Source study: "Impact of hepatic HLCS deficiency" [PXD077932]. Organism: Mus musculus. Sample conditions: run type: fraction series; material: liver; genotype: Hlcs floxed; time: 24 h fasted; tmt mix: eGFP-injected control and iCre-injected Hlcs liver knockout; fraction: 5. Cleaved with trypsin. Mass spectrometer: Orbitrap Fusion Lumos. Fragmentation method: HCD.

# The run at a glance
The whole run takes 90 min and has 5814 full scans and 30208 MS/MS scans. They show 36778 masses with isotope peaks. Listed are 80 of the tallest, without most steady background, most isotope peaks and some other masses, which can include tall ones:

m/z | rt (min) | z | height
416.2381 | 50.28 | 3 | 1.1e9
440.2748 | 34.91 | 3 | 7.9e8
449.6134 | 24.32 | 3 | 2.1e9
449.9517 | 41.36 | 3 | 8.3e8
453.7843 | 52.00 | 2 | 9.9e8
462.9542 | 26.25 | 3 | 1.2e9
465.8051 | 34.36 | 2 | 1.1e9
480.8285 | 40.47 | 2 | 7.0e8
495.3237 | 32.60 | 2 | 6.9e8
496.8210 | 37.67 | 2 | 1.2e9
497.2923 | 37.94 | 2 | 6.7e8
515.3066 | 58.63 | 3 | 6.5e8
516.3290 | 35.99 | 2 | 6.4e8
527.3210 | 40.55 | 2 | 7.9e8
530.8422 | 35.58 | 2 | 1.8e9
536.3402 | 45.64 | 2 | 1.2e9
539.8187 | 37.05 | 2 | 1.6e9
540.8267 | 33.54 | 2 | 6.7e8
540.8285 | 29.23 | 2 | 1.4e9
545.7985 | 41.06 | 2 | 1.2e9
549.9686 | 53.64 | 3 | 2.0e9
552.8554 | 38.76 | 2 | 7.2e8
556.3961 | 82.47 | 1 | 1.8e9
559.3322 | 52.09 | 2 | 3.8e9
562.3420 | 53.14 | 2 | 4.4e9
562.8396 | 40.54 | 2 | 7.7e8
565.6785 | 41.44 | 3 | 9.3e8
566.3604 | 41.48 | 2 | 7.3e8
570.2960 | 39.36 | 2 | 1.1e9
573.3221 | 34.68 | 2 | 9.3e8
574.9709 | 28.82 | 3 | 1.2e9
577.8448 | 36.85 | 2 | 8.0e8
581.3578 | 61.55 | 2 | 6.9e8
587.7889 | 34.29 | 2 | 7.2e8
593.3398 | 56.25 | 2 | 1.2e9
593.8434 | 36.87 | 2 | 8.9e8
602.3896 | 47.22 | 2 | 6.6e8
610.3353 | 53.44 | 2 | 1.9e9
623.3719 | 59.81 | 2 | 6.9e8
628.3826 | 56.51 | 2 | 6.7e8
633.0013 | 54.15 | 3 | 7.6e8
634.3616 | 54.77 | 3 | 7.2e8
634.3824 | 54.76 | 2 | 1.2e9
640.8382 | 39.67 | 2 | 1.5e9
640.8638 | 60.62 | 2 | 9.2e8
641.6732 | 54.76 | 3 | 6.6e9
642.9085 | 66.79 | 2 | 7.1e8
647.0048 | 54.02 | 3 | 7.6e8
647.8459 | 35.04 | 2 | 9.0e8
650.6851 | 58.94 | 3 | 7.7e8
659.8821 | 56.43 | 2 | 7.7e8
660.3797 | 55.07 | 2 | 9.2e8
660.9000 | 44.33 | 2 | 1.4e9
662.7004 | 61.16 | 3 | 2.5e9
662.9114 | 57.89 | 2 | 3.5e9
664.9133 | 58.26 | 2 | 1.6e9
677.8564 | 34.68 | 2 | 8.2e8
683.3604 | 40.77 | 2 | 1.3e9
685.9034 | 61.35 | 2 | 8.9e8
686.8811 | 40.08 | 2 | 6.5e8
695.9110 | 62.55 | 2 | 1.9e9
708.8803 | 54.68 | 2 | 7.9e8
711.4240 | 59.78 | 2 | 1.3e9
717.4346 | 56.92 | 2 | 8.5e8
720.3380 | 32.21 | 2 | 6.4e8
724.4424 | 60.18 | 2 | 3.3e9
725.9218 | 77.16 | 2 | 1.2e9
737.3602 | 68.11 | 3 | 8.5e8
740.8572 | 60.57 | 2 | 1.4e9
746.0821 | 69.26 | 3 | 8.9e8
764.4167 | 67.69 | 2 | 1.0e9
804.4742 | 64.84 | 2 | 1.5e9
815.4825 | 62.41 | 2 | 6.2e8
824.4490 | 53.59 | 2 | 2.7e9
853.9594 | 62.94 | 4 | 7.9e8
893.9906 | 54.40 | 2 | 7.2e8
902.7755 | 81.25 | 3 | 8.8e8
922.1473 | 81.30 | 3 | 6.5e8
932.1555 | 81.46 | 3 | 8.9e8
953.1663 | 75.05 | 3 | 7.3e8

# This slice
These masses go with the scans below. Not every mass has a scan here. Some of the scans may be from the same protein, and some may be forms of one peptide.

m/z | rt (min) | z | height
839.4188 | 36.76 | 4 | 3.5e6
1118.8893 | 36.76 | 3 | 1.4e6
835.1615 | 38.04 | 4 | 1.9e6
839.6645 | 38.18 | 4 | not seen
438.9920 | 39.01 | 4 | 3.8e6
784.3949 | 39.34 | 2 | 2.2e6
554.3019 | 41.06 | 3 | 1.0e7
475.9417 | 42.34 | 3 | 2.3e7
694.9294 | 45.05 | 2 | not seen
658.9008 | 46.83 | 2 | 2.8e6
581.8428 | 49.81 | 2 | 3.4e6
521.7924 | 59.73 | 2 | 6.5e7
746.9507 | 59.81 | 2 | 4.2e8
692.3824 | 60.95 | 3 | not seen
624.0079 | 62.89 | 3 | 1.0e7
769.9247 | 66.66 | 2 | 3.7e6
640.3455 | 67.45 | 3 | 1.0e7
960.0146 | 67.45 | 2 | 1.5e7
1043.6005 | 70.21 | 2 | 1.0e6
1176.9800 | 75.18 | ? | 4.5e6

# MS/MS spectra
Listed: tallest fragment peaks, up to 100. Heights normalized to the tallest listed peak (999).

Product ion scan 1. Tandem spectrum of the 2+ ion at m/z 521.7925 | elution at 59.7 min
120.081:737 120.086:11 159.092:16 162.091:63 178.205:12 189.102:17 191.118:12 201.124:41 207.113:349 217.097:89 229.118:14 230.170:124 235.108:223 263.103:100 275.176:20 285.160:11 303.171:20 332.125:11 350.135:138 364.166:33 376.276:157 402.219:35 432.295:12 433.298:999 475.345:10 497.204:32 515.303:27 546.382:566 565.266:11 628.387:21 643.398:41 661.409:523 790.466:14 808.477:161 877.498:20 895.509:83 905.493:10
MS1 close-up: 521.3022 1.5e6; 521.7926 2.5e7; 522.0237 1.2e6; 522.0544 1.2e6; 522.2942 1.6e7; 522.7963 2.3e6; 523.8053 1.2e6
Peak assignments: F immonium = 120.08; int. DL-CO = 201.12; a2 = 207.11; b2-H2O = 217.10; int. DL = 229.12; intact tag = 230.17; b2 = 235.11; int. FD = 263.10; int. SFD-H2O = 332.13; int. SFD = 350.14; b3-H2O = 364.17; y1 = 376.28; y2 = 433.30; b4 = 497.20; y3 = 546.38; y4-H2O = 643.40; y4 = 661.41; y5-H2O = 790.47; y5 = 808.48; y6-H2O = 877.50; y6 = 895.51
Sequence: FSFDLGK(+229.16) (confidence 99%)

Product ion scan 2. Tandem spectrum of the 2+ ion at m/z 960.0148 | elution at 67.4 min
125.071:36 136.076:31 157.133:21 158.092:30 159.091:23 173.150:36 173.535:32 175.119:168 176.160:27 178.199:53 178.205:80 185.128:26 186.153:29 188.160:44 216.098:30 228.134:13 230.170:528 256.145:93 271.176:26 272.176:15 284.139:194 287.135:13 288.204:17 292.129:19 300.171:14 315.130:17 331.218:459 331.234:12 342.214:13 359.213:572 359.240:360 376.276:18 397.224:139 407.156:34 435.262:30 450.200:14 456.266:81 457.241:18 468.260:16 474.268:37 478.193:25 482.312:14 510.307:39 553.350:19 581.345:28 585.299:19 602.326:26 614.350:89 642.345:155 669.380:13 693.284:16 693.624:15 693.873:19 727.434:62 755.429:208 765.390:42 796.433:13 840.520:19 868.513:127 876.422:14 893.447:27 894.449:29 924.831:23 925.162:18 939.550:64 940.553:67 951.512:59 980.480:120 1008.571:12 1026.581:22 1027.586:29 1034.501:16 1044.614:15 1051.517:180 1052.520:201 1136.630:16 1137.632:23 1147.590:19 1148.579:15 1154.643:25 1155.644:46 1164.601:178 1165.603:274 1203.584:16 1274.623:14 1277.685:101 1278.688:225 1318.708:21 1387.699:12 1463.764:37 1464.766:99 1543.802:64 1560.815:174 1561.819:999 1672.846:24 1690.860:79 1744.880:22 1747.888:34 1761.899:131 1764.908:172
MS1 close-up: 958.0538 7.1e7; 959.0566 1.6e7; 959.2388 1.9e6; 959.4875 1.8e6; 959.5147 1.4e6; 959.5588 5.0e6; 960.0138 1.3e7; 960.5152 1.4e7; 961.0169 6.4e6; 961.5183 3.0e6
Peak assignments: Y immonium = 136.08; int. LA-CO = 157.13; y1-NH3 = 158.09; W immonium = 159.09; y1 = 175.12; int. LA = 185.13; int. SQ = 216.10; intact tag = 230.17; int. PW-CO = 256.15; y2-NH3 = 271.18; int. WL-CO = 272.18; int. PW = 284.14; int. ASQ = 287.14; y2 = 288.20; int. QY = 292.13; int. WL = 300.17; int. QDA = 315.13; a1 = 331.22; y3-NH3 = 342.21; b1 = 359.21; y3 = 359.24; int. PWL = 397.22; int. YQD = 407.16; int. ASQY = 450.20; b2 = 456.27; y4-NH3 = 457.24; y4 = 474.27; int. YQDA = 478.19; int. PWLL = 510.31; int. PWLLA = 581.35; y5-NH3 = 585.30; y5 = 602.33; a3 = 614.35; b3 = 642.35; a4 = 727.43; b4 = 755.43; y6 = 765.39; a5 = 840.52; b5 = 868.51; y7-NH3 = 876.42; y7 = 893.45; y7 isotope = 894.45; b6 = 939.55; b6 isotope = 940.55; y8 = 980.48; b7-H2O = 1008.57; b7 = 1026.58; y9 = 1051.52; y9 isotope = 1052.52; b8-H2O = 1136.63; b8-H2O isotope = 1137.63; b8 = 1154.64; y10 = 1164.60; y11 = 1277.69; y12 = 1463.76; y13-NH3 = 1543.80
Sequence: (+229.16)-EPWLLASQYQDAIR (confidence 99%)

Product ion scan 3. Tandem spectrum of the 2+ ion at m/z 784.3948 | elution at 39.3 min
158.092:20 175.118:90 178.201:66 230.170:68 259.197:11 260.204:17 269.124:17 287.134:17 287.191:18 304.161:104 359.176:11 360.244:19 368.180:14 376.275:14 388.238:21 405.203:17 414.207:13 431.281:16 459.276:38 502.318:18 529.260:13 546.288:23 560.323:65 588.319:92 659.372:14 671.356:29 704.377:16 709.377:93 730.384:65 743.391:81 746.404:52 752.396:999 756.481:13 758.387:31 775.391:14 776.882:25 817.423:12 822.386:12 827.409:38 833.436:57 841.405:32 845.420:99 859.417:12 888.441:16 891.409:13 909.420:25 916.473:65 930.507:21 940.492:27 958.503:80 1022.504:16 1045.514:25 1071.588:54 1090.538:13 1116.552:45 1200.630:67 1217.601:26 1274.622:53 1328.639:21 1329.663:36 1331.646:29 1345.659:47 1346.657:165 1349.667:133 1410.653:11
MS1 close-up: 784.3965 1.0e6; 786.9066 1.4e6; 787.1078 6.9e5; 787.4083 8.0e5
Peak assignments: y1-NH3 = 158.09; y1 = 175.12; intact tag = 230.17; a1 = 259.20; y2-NH3 = 287.13; b1 = 287.19; y2 = 304.16; a2 = 360.24; b2 = 388.24; a3 = 431.28; b3 = 459.28; y4-NH3 = 529.26; y4 = 546.29; a4 = 560.32; b4 = 588.32; y5 = 659.37; b5-CH4SO = 671.36; y6 = 746.40; parent-CH4SO^2 = 752.40; b6-CH4SO = 758.39; parent-H2O^2 = 775.39; b6 = 822.39; y7 = 833.44; b7-CH4SO = 845.42; b7-H2O = 891.41; b7 = 909.42; y8-CH4SO = 916.47; b8-CH4SO = 958.50; b8 = 1022.50; y9-CH4SO = 1045.51; b9-CH4SO = 1071.59; y10-CH4SO = 1116.55; b10-CH4SO = 1200.63; y11-CH4SO = 1217.60
Sequence: (+229.16)-GTAEM(+15.99)SSILEER (confidence 99%)

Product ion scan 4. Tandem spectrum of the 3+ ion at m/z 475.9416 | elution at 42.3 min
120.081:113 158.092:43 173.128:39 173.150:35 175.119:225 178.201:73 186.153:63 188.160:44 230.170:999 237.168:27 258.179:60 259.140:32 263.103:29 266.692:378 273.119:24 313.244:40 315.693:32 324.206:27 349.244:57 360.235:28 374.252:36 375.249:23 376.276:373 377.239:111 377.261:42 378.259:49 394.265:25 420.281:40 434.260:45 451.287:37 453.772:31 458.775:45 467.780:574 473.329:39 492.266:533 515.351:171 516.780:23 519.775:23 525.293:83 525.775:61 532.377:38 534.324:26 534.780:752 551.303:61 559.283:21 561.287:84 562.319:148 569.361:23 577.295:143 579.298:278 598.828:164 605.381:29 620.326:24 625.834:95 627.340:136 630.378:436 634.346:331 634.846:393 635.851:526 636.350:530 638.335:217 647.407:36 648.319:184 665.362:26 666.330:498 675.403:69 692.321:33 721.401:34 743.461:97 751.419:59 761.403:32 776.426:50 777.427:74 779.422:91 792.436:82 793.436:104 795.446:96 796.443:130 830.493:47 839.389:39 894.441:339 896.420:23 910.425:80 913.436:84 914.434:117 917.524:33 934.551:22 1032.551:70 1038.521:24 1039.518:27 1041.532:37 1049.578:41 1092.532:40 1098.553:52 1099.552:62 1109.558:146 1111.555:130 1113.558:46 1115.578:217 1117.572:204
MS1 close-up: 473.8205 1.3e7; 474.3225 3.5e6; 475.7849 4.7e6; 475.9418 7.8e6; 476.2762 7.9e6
Peak assignments: F immonium = 120.08; intact tag = 230.17; y2-NH3^2 = 258.18; y2^2 = 266.69; y3-NH3^2 = 315.69; y3^2 = 324.21; a1 = 349.24; y1 = 376.28; b1 = 377.24; y6-H2O^2 = 458.78; y6^2 = 467.78; b2 = 492.27; y2-NH3 = 515.35; y7-NH3^2 = 516.78; y7^2 = 525.29; b7^2 = 525.78; y2 = 532.38; a3 = 551.30; b3-H2O = 561.29; b3 = 579.30; y3-NH3 = 630.38; a4 = 638.34; y3 = 647.41; b4-H2O = 648.32; b4 = 666.33; y4-NH3 = 743.46; a5 = 751.42; b5-H2O = 761.40; b5 = 779.42; y5-NH3 = 830.49; b6 = 894.44; y6-NH3 = 917.52; y6 = 934.55; y7 = 1049.58
Sequence: (+229.16)-FDSSLDRK(+229.16) (confidence 99%)

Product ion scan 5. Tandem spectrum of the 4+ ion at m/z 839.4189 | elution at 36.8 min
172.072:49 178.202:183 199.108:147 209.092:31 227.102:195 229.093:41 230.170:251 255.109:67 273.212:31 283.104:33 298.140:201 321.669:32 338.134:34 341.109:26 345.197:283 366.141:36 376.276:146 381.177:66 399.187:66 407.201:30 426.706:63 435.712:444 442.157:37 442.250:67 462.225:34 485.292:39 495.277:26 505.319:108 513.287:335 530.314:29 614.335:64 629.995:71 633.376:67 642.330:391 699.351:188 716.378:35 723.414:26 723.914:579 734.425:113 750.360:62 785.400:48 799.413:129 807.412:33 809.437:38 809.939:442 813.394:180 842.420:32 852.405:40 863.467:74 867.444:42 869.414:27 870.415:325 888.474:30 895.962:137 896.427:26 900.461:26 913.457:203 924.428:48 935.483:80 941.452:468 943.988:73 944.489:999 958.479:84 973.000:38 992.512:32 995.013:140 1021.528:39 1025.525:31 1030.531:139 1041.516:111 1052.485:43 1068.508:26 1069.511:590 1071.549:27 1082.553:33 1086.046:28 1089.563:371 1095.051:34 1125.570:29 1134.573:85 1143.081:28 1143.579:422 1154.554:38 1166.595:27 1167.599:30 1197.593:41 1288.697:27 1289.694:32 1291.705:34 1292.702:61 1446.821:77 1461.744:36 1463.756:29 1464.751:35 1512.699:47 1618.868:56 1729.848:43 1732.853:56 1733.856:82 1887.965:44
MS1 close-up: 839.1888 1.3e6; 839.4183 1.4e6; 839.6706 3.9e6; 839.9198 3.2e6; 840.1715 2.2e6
Peak assignments: int. GN = 172.07; int. TP = 199.11; int. PE-H2O = 209.09; int. PE = 227.10; int. GNG = 229.09; intact tag = 230.17; int. PAE = 298.14; b1 = 345.20; y1 = 376.28; int. PEAT = 399.19; int. PGDGD = 442.16; b2 = 442.25; a3 = 485.29; b3-H2O = 495.28; y2 = 505.32; b3 = 513.29; int. GDK(+229.16) = 530.31; a4 = 614.34; y13^3 = 630.00; y3 = 633.38; b4 = 642.33; b5 = 699.35; y8^2 = 723.91; y4 = 734.43; a6 = 785.40; int. PGDGDK(+229.16) = 799.41; y10^2 = 809.94; b6 = 813.39; a7 = 842.42; b7-H2O = 852.41; y5 = 863.47; y11^2 = 867.44; b7 = 870.42; y12^2 = 895.96; a8 = 913.46; b8-NH3 = 924.43; y13-H2O^2 = 935.48; b8 = 941.45; y13^2 = 944.49; y6 = 992.51; y14^2 = 995.01; y15-H2O^2 = 1021.53; y15^2 = 1030.53; a9 = 1041.52; b9-NH3 = 1052.49; b9 = 1069.51; y7-H2O = 1071.55; y16-H2O^2 = 1086.05; y7 = 1089.56; y16^2 = 1095.05; y17-H2O^2 = 1134.57; y17^2 = 1143.58; y8 = 1446.82; y10 = 1618.87; y13 = 1887.97
Sequence: (+229.16)-DPAEGNGAQPEATPGDGDK(+229.16)PEETQEK(+229.16) (confidence 99%)

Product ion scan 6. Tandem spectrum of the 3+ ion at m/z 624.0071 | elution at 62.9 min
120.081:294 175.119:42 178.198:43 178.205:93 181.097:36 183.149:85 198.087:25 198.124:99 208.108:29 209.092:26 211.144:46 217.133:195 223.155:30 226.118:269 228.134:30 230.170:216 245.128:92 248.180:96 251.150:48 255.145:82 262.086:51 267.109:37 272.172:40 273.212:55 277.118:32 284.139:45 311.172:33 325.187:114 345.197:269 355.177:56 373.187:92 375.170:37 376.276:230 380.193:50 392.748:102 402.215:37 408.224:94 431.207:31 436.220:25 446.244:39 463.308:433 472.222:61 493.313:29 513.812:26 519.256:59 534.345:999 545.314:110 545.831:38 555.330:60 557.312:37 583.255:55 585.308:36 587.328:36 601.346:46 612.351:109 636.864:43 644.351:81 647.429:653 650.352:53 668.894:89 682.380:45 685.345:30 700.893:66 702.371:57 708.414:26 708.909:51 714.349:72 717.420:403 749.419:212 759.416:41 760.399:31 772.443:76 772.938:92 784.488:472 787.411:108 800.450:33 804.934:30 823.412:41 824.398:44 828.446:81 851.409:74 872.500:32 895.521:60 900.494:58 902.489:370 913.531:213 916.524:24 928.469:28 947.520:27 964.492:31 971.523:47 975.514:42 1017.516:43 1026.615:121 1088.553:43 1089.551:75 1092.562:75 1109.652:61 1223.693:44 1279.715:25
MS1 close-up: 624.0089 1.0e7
Peak assignments: F immonium = 120.08; int. PL-CO = 183.15; int. PQ-CO = 198.12; int. PL = 211.14; a2 = 217.13; y2-H2O^2 = 223.16; int. PQ = 226.12; int. LN = 228.13; intact tag = 230.17; b2 = 245.13; int. HL = 251.15; int. NM(+15.99) = 262.09; int. EH = 267.11; int. PLN = 325.19; b3-H2O = 355.18; b3 = 373.19; int. LNM(+15.99) = 375.17; y1 = 376.28; int. LEH = 380.19; y5^2 = 392.75; y2 = 463.31; int. PLNM(+15.99) = 472.22; y7^2 = 513.81; y3 = 534.35; y8-CH4SO^2 = 555.33; int. PLNM(+15.99)L = 585.31; y8^2 = 587.33; y9-CH4SO^2 = 612.35; y9^2 = 644.35; y4 = 647.43; y10-CH4SO^2 = 668.89; y10^2 = 700.89; int. PLNM(+15.99)LE = 714.35; y11-CH4SO^2 = 717.42; y11^2 = 749.42; y5 = 784.49; y12-NH3^2 = 804.93; y6-H2O = 895.52; y6 = 913.53; y7 = 1026.62; y8-CH4SO = 1109.65; y9-CH4SO = 1223.69
Sequence: FPQPLNM(+15.99)LEHLASK(+229.16) (confidence 99%)

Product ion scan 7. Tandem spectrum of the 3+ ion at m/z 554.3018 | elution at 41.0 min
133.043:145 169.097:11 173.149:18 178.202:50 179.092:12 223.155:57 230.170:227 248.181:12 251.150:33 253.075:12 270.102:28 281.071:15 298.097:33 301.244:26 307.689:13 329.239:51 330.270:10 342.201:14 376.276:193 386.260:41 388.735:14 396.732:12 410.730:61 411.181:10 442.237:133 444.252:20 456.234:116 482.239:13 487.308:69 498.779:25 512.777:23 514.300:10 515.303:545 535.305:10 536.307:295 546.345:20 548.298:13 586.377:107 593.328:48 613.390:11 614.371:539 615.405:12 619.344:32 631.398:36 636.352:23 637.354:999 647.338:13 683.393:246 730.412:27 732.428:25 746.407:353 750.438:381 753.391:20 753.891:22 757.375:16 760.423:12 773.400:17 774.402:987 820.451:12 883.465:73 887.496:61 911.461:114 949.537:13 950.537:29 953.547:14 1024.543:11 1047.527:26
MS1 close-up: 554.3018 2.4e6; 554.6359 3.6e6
Peak assignments: C(cam) immonium = 133.04; int. HI-CO = 223.16; intact tag = 230.17; int. HI = 251.15; int. C(+57.02)H-CO = 270.10; int. C(+57.02)H = 298.10; a1 = 301.24; b1 = 329.24; y1 = 376.28; b2 = 386.26; int. C(+57.02)HI = 411.18; y5^2 = 444.25; b6^2 = 456.23; a3 = 487.31; b7^2 = 512.78; b3 = 515.30; y2 = 536.31; parent-H2O^3 = 548.30; a4 = 586.38; b4 = 614.37; y3-H2O = 619.34; y3 = 637.35; y4-H2O = 732.43; a5 = 746.41; y4 = 750.44; b5 = 774.40; a6 = 883.47; y5 = 887.50; b6 = 911.46; b7 = 1024.54; y6 = 1047.53
Sequence: (+229.16)-VGEVC(+57.02)HITC(+57.02)K(+229.16) (confidence 99%)

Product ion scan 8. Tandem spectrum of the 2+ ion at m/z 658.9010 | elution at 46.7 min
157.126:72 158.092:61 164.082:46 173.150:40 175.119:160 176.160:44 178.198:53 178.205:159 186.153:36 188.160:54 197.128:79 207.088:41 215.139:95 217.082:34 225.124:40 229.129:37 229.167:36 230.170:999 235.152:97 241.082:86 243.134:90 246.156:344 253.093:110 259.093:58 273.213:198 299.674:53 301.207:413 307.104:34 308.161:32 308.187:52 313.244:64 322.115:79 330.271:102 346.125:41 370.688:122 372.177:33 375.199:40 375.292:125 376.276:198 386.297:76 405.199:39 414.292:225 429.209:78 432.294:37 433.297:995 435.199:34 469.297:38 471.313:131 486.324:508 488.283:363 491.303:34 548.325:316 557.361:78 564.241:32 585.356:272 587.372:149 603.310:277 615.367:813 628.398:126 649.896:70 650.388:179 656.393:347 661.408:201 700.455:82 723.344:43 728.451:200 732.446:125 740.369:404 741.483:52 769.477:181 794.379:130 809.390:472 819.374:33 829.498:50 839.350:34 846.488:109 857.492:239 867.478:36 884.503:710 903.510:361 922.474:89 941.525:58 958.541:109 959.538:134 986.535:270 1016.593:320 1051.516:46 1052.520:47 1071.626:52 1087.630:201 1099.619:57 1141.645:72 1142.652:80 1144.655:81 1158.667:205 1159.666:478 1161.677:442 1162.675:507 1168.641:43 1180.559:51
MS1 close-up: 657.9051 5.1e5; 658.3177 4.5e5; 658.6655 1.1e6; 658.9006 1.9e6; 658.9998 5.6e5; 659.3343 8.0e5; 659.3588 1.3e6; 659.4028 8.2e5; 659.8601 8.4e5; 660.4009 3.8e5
Peak assignments: intact tag = 230.17; a1 = 273.21; b1 = 301.21; y1 = 376.28; a2 = 386.30; b2 = 414.29; y2 = 433.30; b3 = 471.31; y3 = 548.33; a4 = 557.36; b4 = 585.36; a5 = 628.40; parent-H2O^2 = 649.90; parent-NH3^2 = 650.39; b5 = 656.39; y4 = 661.41; y5 = 732.45; a6 = 741.48; b6 = 769.48; y6 = 846.49; b7-NH3 = 867.48; b7 = 884.50; y7 = 903.51; b8 = 941.53; y8 = 1016.59
Sequence: (+229.16)-ALGNAIDGK(+229.16) (confidence 99%)

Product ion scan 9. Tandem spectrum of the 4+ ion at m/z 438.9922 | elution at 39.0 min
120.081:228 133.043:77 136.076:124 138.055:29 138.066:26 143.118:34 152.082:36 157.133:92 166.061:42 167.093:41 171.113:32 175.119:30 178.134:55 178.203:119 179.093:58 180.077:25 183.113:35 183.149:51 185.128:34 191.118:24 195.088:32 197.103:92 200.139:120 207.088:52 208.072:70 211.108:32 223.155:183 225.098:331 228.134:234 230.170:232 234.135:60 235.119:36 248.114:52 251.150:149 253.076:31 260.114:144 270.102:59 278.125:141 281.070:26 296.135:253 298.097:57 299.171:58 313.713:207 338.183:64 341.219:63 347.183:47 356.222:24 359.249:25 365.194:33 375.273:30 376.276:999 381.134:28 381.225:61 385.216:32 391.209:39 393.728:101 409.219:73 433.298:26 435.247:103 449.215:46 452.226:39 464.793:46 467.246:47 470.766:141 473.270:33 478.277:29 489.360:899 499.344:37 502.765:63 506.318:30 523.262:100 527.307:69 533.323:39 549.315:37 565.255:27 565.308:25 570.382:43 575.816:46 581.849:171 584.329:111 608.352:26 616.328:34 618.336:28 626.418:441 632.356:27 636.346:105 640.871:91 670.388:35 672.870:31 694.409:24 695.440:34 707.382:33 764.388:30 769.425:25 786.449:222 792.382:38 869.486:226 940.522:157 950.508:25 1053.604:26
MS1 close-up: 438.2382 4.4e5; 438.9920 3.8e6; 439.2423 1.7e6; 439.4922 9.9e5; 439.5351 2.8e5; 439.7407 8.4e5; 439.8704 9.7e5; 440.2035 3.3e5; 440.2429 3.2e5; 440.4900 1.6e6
Peak assignments: C(cam) immonium = 133.04; a2 = 157.13; b2 = 185.13; intact tag = 230.17; int. ASH-H2O = 278.13; int. ASH = 296.14; int. NLA = 299.17; y3^2 = 313.71; int. SHL = 338.18; int. LNL = 341.22; y1-NH3 = 359.25; int. HLN = 365.19; y1 = 376.28; a4 = 381.23; y4-NH3^2 = 385.22; b4-H2O = 391.21; y4^2 = 393.73; b4 = 409.22; y5-CH4SO^2 = 435.25; int. SHLN = 452.23; y5^2 = 467.25; y6-CH4SO^2 = 470.77; int. HLNL = 478.28; y2 = 489.36; y6^2 = 502.77; y8-CH4SO^2 = 584.33; a6 = 608.35; y8^2 = 616.33; b6-H2O = 618.34; y3 = 626.42; b6 = 636.35; y9-CH4SO^2 = 640.87; y9^2 = 672.87; y4-NH3 = 769.43; y4 = 786.45; y5-CH4SO = 869.49; y6-CH4SO = 940.52; y7-CH4SO = 1053.60
Sequence: LASHLNLAM(+15.99)C(+57.02)HLK(+229.16) (confidence 99%)

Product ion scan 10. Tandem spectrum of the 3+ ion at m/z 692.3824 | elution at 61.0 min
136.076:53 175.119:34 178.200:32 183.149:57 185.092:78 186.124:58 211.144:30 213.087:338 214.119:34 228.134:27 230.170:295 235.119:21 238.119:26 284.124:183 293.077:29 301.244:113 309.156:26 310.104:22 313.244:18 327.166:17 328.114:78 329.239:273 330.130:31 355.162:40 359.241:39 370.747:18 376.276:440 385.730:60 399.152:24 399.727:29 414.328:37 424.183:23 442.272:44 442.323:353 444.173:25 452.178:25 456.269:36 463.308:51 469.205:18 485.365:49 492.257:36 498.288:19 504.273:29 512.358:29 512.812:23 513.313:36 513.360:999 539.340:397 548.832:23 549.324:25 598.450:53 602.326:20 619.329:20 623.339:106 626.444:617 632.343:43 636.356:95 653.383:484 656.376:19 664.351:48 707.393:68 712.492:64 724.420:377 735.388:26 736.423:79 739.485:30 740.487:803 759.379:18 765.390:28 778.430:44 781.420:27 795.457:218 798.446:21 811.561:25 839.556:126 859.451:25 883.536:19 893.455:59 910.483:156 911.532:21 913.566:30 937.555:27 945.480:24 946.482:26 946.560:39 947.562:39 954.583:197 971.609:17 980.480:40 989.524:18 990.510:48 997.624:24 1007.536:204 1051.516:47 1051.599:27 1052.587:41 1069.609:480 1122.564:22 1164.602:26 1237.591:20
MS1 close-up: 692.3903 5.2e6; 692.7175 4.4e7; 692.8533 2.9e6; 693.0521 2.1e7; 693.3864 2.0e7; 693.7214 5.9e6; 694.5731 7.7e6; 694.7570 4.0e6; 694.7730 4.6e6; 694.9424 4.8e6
Relative to scan 2, the neutral mass is about 156.11 Da heavier. The peaks in common include scan 2's y1, y3, y5, y6, y7, y8, y9 and y10. Moved by the same mass: that scan's b3 to 798.45 (b4 here), b4 to 911.53 (b5 here).
Peak assignments: Y immonium = 136.08; y1 = 175.12; intact tag = 230.17; y3 = 359.24; b4^2 = 399.73; b5^2 = 456.27; b2-NH3 = 498.29; b6^2 = 512.81; y5 = 602.33; y6 = 765.39; b4-NH3 = 781.42; b4 = 798.45; a5 = 883.54; y7 = 893.46; b5 = 911.53; y8 = 980.48; y9 = 1051.52; y10 = 1164.60
Sequence: (+229.16)-REPWLLASQYQDAIR (confidence 70%)
Apparently also in the isolation window: (+229.16)-VIAINVDDPDAANYK(+229.16) (3+, m/z 692.72): y1 = 376.28; b2 = 442.32; b3 = 513.36; y2 = 539.34; b4 = 626.44; y3 = 653.38; y4 = 724.42; b5 = 740.49; y5 = 795.46; b6 = 839.56; y6 = 910.48; b7 = 954.58; y7 = 1007.54; b8 = 1069.61; y8 = 1122.56; y9 = 1237.59

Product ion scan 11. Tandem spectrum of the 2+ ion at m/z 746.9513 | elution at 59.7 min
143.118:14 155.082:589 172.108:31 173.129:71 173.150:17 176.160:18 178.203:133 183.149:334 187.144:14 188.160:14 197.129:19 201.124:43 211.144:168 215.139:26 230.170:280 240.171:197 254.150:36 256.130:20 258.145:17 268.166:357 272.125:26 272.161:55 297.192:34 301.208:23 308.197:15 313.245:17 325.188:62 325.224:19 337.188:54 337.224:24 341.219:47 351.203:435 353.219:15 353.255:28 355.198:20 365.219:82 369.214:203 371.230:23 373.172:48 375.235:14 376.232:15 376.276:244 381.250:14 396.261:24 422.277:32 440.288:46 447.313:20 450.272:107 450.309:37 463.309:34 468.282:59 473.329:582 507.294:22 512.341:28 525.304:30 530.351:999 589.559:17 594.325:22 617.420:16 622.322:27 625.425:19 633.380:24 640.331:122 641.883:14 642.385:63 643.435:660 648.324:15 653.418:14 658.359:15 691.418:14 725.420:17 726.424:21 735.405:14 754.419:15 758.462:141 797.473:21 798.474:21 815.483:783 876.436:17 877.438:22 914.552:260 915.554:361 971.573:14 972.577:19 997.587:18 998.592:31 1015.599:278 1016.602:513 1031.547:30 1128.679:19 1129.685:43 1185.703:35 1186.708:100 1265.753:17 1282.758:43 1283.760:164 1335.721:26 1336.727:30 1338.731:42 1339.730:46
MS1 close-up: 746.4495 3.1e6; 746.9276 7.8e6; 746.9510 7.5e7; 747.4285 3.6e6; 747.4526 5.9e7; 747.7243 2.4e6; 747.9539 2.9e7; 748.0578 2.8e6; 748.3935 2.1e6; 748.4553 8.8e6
Peak assignments: none made
Sequence: no peptide assigned

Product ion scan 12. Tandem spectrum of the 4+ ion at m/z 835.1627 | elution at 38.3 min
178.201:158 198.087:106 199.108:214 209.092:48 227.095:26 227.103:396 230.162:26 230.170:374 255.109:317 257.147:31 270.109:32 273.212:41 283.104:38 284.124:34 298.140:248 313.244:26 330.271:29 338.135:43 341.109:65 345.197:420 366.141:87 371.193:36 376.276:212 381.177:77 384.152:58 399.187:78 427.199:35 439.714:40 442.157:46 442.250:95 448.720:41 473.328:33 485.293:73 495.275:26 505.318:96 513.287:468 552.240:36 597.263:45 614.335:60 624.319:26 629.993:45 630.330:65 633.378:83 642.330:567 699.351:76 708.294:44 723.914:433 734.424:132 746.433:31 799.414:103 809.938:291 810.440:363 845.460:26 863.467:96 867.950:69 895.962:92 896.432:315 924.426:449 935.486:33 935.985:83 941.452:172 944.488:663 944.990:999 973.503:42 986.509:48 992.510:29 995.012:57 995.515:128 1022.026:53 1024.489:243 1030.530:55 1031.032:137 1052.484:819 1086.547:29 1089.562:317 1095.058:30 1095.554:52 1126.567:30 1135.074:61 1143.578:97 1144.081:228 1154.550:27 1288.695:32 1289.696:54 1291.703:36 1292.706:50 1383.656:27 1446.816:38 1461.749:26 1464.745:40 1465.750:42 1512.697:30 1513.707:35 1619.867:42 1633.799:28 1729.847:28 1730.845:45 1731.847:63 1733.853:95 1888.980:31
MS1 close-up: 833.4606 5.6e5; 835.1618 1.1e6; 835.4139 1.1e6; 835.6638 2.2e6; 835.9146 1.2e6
Compared with scan 5, the neutral mass is about 17.02 Da lighter. The peaks in common include that scan's y10^2, y12^2, y13^2, y13^3, y14^2, y15^2, y16^2 and y17^2. Moved by the same mass: scan 5's b8 to 924.43, b9 to 1052.48.
Peak assignments: int. TP = 199.11; int. PE-H2O = 209.09; int. PE = 227.10; intact tag = 230.17; int. PGD = 270.11; int. GN(-17.03)GA = 283.10; int. PAE = 298.14; int. EGN(-17.03)G = 341.11; b1 = 345.20; y1 = 376.28; int. PEAT = 399.19; int. PGDGD = 442.16; b2 = 442.25; a3 = 485.29; b3-H2O = 495.28; y2 = 505.32; b3 = 513.29; a4 = 614.34; b4-H2O = 624.32; y13^3 = 629.99; y13^3 isotope = 630.33; y3 = 633.38; b4 = 642.33; b5 = 699.35; y8^2 = 723.91; y4 = 734.42; int. PGDGDK(+229.16) = 799.41; y10^2 = 809.94; y10^2 isotope = 810.44; y5-H2O = 845.46; y5 = 863.47; y12^2 = 895.96; a8 = 896.43; b8 = 924.43; y13-H2O^2 = 935.49; y13^2 = 944.49; y13^2 isotope = 944.99; y14-NH3^2 = 986.51; y6 = 992.51; y14^2 = 995.01; y14^2 isotope = 995.52; y15-NH3^2 = 1022.03; a9 = 1024.49; y15^2 = 1030.53; b9 = 1052.48; y16-NH3^2 = 1086.55; y7 = 1089.56; y16^2 = 1095.06; y16^2 isotope = 1095.55; y17-NH3^2 = 1135.07; y17^2 = 1143.58; y17^2 isotope = 1144.08; y8 = 1446.82
Sequence: (+229.16)-DPAEGN(-17.03)GAQPEATPGDGDK(+229.16)PEETQEK(+229.16) (confidence 70%)

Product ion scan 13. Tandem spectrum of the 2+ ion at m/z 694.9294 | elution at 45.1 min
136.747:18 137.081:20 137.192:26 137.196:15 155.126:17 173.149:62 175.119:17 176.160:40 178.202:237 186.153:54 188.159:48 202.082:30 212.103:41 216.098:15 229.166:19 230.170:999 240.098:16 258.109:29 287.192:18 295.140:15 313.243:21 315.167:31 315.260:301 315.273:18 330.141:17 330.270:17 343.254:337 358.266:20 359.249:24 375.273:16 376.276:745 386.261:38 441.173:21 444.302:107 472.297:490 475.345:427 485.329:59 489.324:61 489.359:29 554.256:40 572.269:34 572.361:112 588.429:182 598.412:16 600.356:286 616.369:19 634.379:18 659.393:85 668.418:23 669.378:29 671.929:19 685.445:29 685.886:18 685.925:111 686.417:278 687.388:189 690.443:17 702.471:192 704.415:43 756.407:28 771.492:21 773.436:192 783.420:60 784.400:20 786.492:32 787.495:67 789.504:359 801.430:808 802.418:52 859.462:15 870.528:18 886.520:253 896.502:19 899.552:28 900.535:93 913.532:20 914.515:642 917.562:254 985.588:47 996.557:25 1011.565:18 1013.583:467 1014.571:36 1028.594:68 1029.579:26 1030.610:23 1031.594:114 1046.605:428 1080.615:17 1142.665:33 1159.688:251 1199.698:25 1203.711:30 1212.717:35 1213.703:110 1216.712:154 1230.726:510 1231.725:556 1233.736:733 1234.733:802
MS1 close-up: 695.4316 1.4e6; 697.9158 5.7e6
Peak assignments: int. SN = 202.08; int. QS = 216.10; intact tag = 230.17; int. EQ-H2O = 240.10; int. EQ = 258.11; int. SNI = 315.17; a1 = 315.26; int. QSN = 330.14; b1 = 343.25; y1-H2O = 358.27; y1-NH3 = 359.25; y1 = 376.28; a2 = 444.30; b2 = 472.30; y2 = 475.35; a3 = 572.36; y3 = 588.43; b3 = 600.36; a4 = 659.39; b4-H2O = 669.38; y4-NH3 = 685.45; parent-H2O^2 = 685.93; parent-NH3^2 = 686.42; b4 = 687.39; y4 = 702.47; y5-H2O = 771.49; a5 = 773.44; b5-H2O = 783.42; b5-NH3 = 784.40; y5 = 789.50; b5 = 801.43; a6 = 886.52; b6-H2O = 896.50; y6-H2O = 899.55; y6-NH3 = 900.54; b6 = 914.52; y6 = 917.56; a7 = 985.59; b7-NH3 = 996.56; b7 = 1013.58; y7-H2O = 1028.59; y7-NH3 = 1029.58; y7 = 1046.61
Sequence: (+229.16)-LEQSNIVK(+229.16) (confidence 99%)

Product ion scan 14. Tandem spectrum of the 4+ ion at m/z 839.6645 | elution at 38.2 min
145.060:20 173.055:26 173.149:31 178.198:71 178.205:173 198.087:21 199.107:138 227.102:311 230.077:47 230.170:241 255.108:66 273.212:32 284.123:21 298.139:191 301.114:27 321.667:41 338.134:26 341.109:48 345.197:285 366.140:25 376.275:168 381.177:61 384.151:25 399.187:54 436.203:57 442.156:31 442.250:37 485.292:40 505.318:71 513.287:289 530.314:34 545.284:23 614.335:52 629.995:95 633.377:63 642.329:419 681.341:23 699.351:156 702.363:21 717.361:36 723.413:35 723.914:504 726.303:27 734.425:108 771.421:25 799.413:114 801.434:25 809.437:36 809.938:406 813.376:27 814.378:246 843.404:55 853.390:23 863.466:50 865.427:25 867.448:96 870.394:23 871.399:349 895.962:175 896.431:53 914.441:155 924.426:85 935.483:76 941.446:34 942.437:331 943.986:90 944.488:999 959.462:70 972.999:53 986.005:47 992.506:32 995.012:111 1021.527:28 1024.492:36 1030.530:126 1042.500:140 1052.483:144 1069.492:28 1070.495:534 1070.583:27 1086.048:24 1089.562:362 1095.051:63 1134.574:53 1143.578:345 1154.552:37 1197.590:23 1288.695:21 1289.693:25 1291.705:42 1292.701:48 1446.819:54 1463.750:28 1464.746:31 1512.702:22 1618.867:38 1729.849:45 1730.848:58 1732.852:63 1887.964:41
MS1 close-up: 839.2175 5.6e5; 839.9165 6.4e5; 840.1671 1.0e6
Relative to scan 5, the neutral mass is about 0.98 Da heavier. The peaks in common include scan 5's y12^2, y13, y13^2, y13^3, y14^2, y15^2, y16^2 and y17^2. Moved by the same mass: that scan's b6 to 814.38, b7 to 871.40, b8 to 942.44, b9 to 1070.50.
Peak assignments: int. GN(+0.98)-CO = 145.06; int. GN(+0.98) = 173.06; int. TP = 199.11; int. PE = 227.10; int. GN(+0.98)G = 230.08; intact tag = 230.17; int. PAE = 298.14; int. GN(+0.98)GA = 301.11; b1 = 345.20; y1 = 376.28; int. PEAT = 399.19; int. PGDGD = 442.16; b2 = 442.25; a3 = 485.29; y2 = 505.32; b3 = 513.29; int. GDK(+229.16) = 530.31; y7^2 = 545.28; a4 = 614.34; y13^3 = 630.00; y3 = 633.38; b4 = 642.33; b5-H2O = 681.34; b5 = 699.35; y8^2 = 723.91; y4 = 734.43; int. PGDGDK(+229.16) = 799.41; y10^2 = 809.94; b6 = 814.38; a7 = 843.40; b7-H2O = 853.39; y5 = 863.47; y11^2 = 867.45; b7 = 871.40; y12^2 = 895.96; a8 = 914.44; b8-H2O = 924.43; y13-H2O^2 = 935.48; b8 = 942.44; y13^2 = 944.49; y14-H2O^2 = 986.01; y6 = 992.51; y14^2 = 995.01; y15-H2O^2 = 1021.53; y15^2 = 1030.53; a9 = 1042.50; b9-H2O = 1052.48; b9 = 1070.50; y16-H2O^2 = 1086.05; y7 = 1089.56; y16^2 = 1095.05; y17-H2O^2 = 1134.57; y17^2 = 1143.58; y8 = 1446.82; y10 = 1618.87; y13 = 1887.96
Sequence: (+229.16)-DPAEGN(+0.98)GAQPEATPGDGDK(+229.16)PEETQEK(+229.16) (confidence 99%)

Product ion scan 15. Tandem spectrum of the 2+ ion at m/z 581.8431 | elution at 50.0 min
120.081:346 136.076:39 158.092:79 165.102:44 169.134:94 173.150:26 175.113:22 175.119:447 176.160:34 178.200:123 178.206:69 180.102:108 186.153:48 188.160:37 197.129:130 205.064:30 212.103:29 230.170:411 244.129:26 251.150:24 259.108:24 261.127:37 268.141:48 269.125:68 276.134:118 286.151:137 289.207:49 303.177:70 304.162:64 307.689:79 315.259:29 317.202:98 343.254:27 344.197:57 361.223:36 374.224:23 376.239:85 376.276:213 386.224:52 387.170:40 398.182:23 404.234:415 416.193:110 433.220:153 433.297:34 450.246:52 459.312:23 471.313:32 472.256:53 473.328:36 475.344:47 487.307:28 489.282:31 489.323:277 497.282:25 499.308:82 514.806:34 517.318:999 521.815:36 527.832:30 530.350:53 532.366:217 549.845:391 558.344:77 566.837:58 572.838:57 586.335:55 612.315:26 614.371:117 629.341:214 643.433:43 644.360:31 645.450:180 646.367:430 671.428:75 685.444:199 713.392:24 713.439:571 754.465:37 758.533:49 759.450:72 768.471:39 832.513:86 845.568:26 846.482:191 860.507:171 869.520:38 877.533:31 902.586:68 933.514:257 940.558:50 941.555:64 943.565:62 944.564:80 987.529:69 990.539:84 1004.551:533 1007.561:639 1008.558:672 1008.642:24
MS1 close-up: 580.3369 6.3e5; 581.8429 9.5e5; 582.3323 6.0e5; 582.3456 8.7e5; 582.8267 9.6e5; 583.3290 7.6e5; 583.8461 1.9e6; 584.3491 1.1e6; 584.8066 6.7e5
Peak assignments: F immonium = 120.08; y1-NH3 = 158.09; int. PV-CO = 169.13; y1 = 175.12; int. PV = 197.13; intact tag = 230.17; int. FQ = 276.13; y2-NH3 = 286.15; a1 = 289.21; y2 = 303.18; b1 = 317.20; int. PVF = 344.20; a2 = 376.24; b2-H2O = 386.22; b2 = 404.23; y3-NH3 = 433.22; y3 = 450.25; int. PVFQ = 472.26; a3 = 489.32; b3-H2O = 499.31; b3 = 517.32; parent-H2O^2 = 572.84; b4 = 614.37; y5-NH3 = 629.34; y5 = 646.37; a5 = 685.44; b5 = 713.44; y6 = 759.45; a6 = 832.51; y7 = 846.48; b6 = 860.51
Sequence: (+229.16)-SSIPVFQR (confidence 99%)

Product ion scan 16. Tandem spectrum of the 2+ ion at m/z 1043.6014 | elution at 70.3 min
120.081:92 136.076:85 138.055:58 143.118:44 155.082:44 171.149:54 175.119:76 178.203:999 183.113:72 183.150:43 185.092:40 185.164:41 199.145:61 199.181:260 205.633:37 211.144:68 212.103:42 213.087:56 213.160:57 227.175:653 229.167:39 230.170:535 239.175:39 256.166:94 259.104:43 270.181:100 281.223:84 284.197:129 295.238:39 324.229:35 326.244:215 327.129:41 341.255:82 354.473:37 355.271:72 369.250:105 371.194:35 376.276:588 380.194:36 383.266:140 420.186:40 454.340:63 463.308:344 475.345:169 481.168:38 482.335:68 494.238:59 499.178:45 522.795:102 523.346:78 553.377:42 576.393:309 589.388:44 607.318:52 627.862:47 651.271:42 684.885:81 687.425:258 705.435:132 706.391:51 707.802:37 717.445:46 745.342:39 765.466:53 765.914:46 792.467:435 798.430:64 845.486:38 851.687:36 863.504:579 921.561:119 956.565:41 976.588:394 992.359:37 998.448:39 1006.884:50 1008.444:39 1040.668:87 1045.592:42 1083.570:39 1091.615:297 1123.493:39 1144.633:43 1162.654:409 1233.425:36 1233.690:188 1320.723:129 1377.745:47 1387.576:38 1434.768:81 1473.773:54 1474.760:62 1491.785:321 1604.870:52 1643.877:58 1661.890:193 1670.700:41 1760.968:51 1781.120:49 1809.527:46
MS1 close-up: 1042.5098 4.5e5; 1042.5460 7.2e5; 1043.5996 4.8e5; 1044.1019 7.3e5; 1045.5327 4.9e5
Peak assignments: int. VV-CO = 171.15; int. LV-CO = 185.16; int. VV = 199.15; a2 = 199.18; int. LV = 213.16; b2 = 227.18; intact tag = 230.17; int. VVG = 256.17; int. GNS = 259.10; int. VGI = 270.18; b3 = 326.24; int. LVVG = 369.25; int. AADI = 371.19; y1 = 376.28; a5 = 454.34; y2 = 463.31; b5 = 482.34; y3 = 576.39; y4-H2O = 687.43; y4 = 705.44; y5 = 792.47; y6-H2O = 845.49; y6 = 863.50; y7 = 976.59; y8 = 1091.62; y9-H2O = 1144.63; y9 = 1162.65; y10 = 1233.69; y11 = 1320.72; y12 = 1434.77; y13-H2O = 1473.77; y13-NH3 = 1474.76; y13 = 1491.79; y14 = 1604.87; y15-H2O = 1643.88; y15 = 1661.89; y16 = 1760.97
Sequence: ILVVGIGNSAADIASELSK(+229.16) (confidence 99%)

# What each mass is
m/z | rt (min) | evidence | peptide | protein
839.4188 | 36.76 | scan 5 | (+229.16)-DPAEGNGAQPEATPGDGDK(+229.16)PEETQEK(+229.16) | Ganab
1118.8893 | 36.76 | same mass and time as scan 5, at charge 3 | (+229.16)-DPAEGNGAQPEATPGDGDK(+229.16)PEETQEK(+229.16) | Ganab
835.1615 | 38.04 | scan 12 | (+229.16)-DPAEGN(-17.03)GAQPEATPGDGDK(+229.16)PEETQEK(+229.16) (uncertain) | Ganab, if the peptide is right
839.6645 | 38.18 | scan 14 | (+229.16)-DPAEGN(+0.98)GAQPEATPGDGDK(+229.16)PEETQEK(+229.16) | Ganab
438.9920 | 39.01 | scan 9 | LASHLNLAM(+15.99)C(+57.02)HLK(+229.16) | Fkbp4
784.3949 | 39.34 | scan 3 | (+229.16)-GTAEM(+15.99)SSILEER | Atp5f1a
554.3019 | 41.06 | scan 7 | (+229.16)-VGEVC(+57.02)HITC(+57.02)K(+229.16) | Fkbp4
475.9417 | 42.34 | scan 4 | (+229.16)-FDSSLDRK(+229.16) | Fkbp4
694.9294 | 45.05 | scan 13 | (+229.16)-LEQSNIVK(+229.16) | Fkbp4
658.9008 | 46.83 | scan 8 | (+229.16)-ALGNAIDGK(+229.16) | Atp5f1a
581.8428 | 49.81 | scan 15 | (+229.16)-SSIPVFQR | Ganab
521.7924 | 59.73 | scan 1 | FSFDLGK(+229.16) | Fkbp4
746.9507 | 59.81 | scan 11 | unassigned | -
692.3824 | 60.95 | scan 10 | (+229.16)-REPWLLASQYQDAIR (uncertain) | Ganab, if the peptide is right
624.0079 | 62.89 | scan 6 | FPQPLNM(+15.99)LEHLASK(+229.16) | Ganab
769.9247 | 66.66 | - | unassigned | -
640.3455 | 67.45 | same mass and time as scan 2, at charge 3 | (+229.16)-EPWLLASQYQDAIR | Ganab
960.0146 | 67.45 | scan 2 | (+229.16)-EPWLLASQYQDAIR | Ganab
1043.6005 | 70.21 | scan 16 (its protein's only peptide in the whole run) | ILVVGIGNSAADIASELSK(+229.16) | Fmo2 (rests on one peptide)
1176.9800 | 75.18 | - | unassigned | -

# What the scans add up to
- Scans 1, 4, 7, 9 and 13: 5 peptides of Peptidyl-prolyl cis-trans isomerase FKBP4 (Fkbp4, P30416). These scans cover residues 67-74, 77-83, 99-108, 267-274 and 319-331 of its 458 residues.
- Scans 2, 5, 6, 14 and 15: 4 peptides of Neutral alpha-glucosidase AB (Ganab, Q8BHN3). These scans cover residues 192-217, 446-459, 685-698 and 798-805 of its 944 residues. Scans 10 and 12 may belong here too.
- Scans 3 and 8: 2 peptides of ATP synthase F(1) complex subunit alpha, mitochondrial (Atp5f1a, Q03265). These scans cover residues 47-58 and 153-161 of its 553 residues.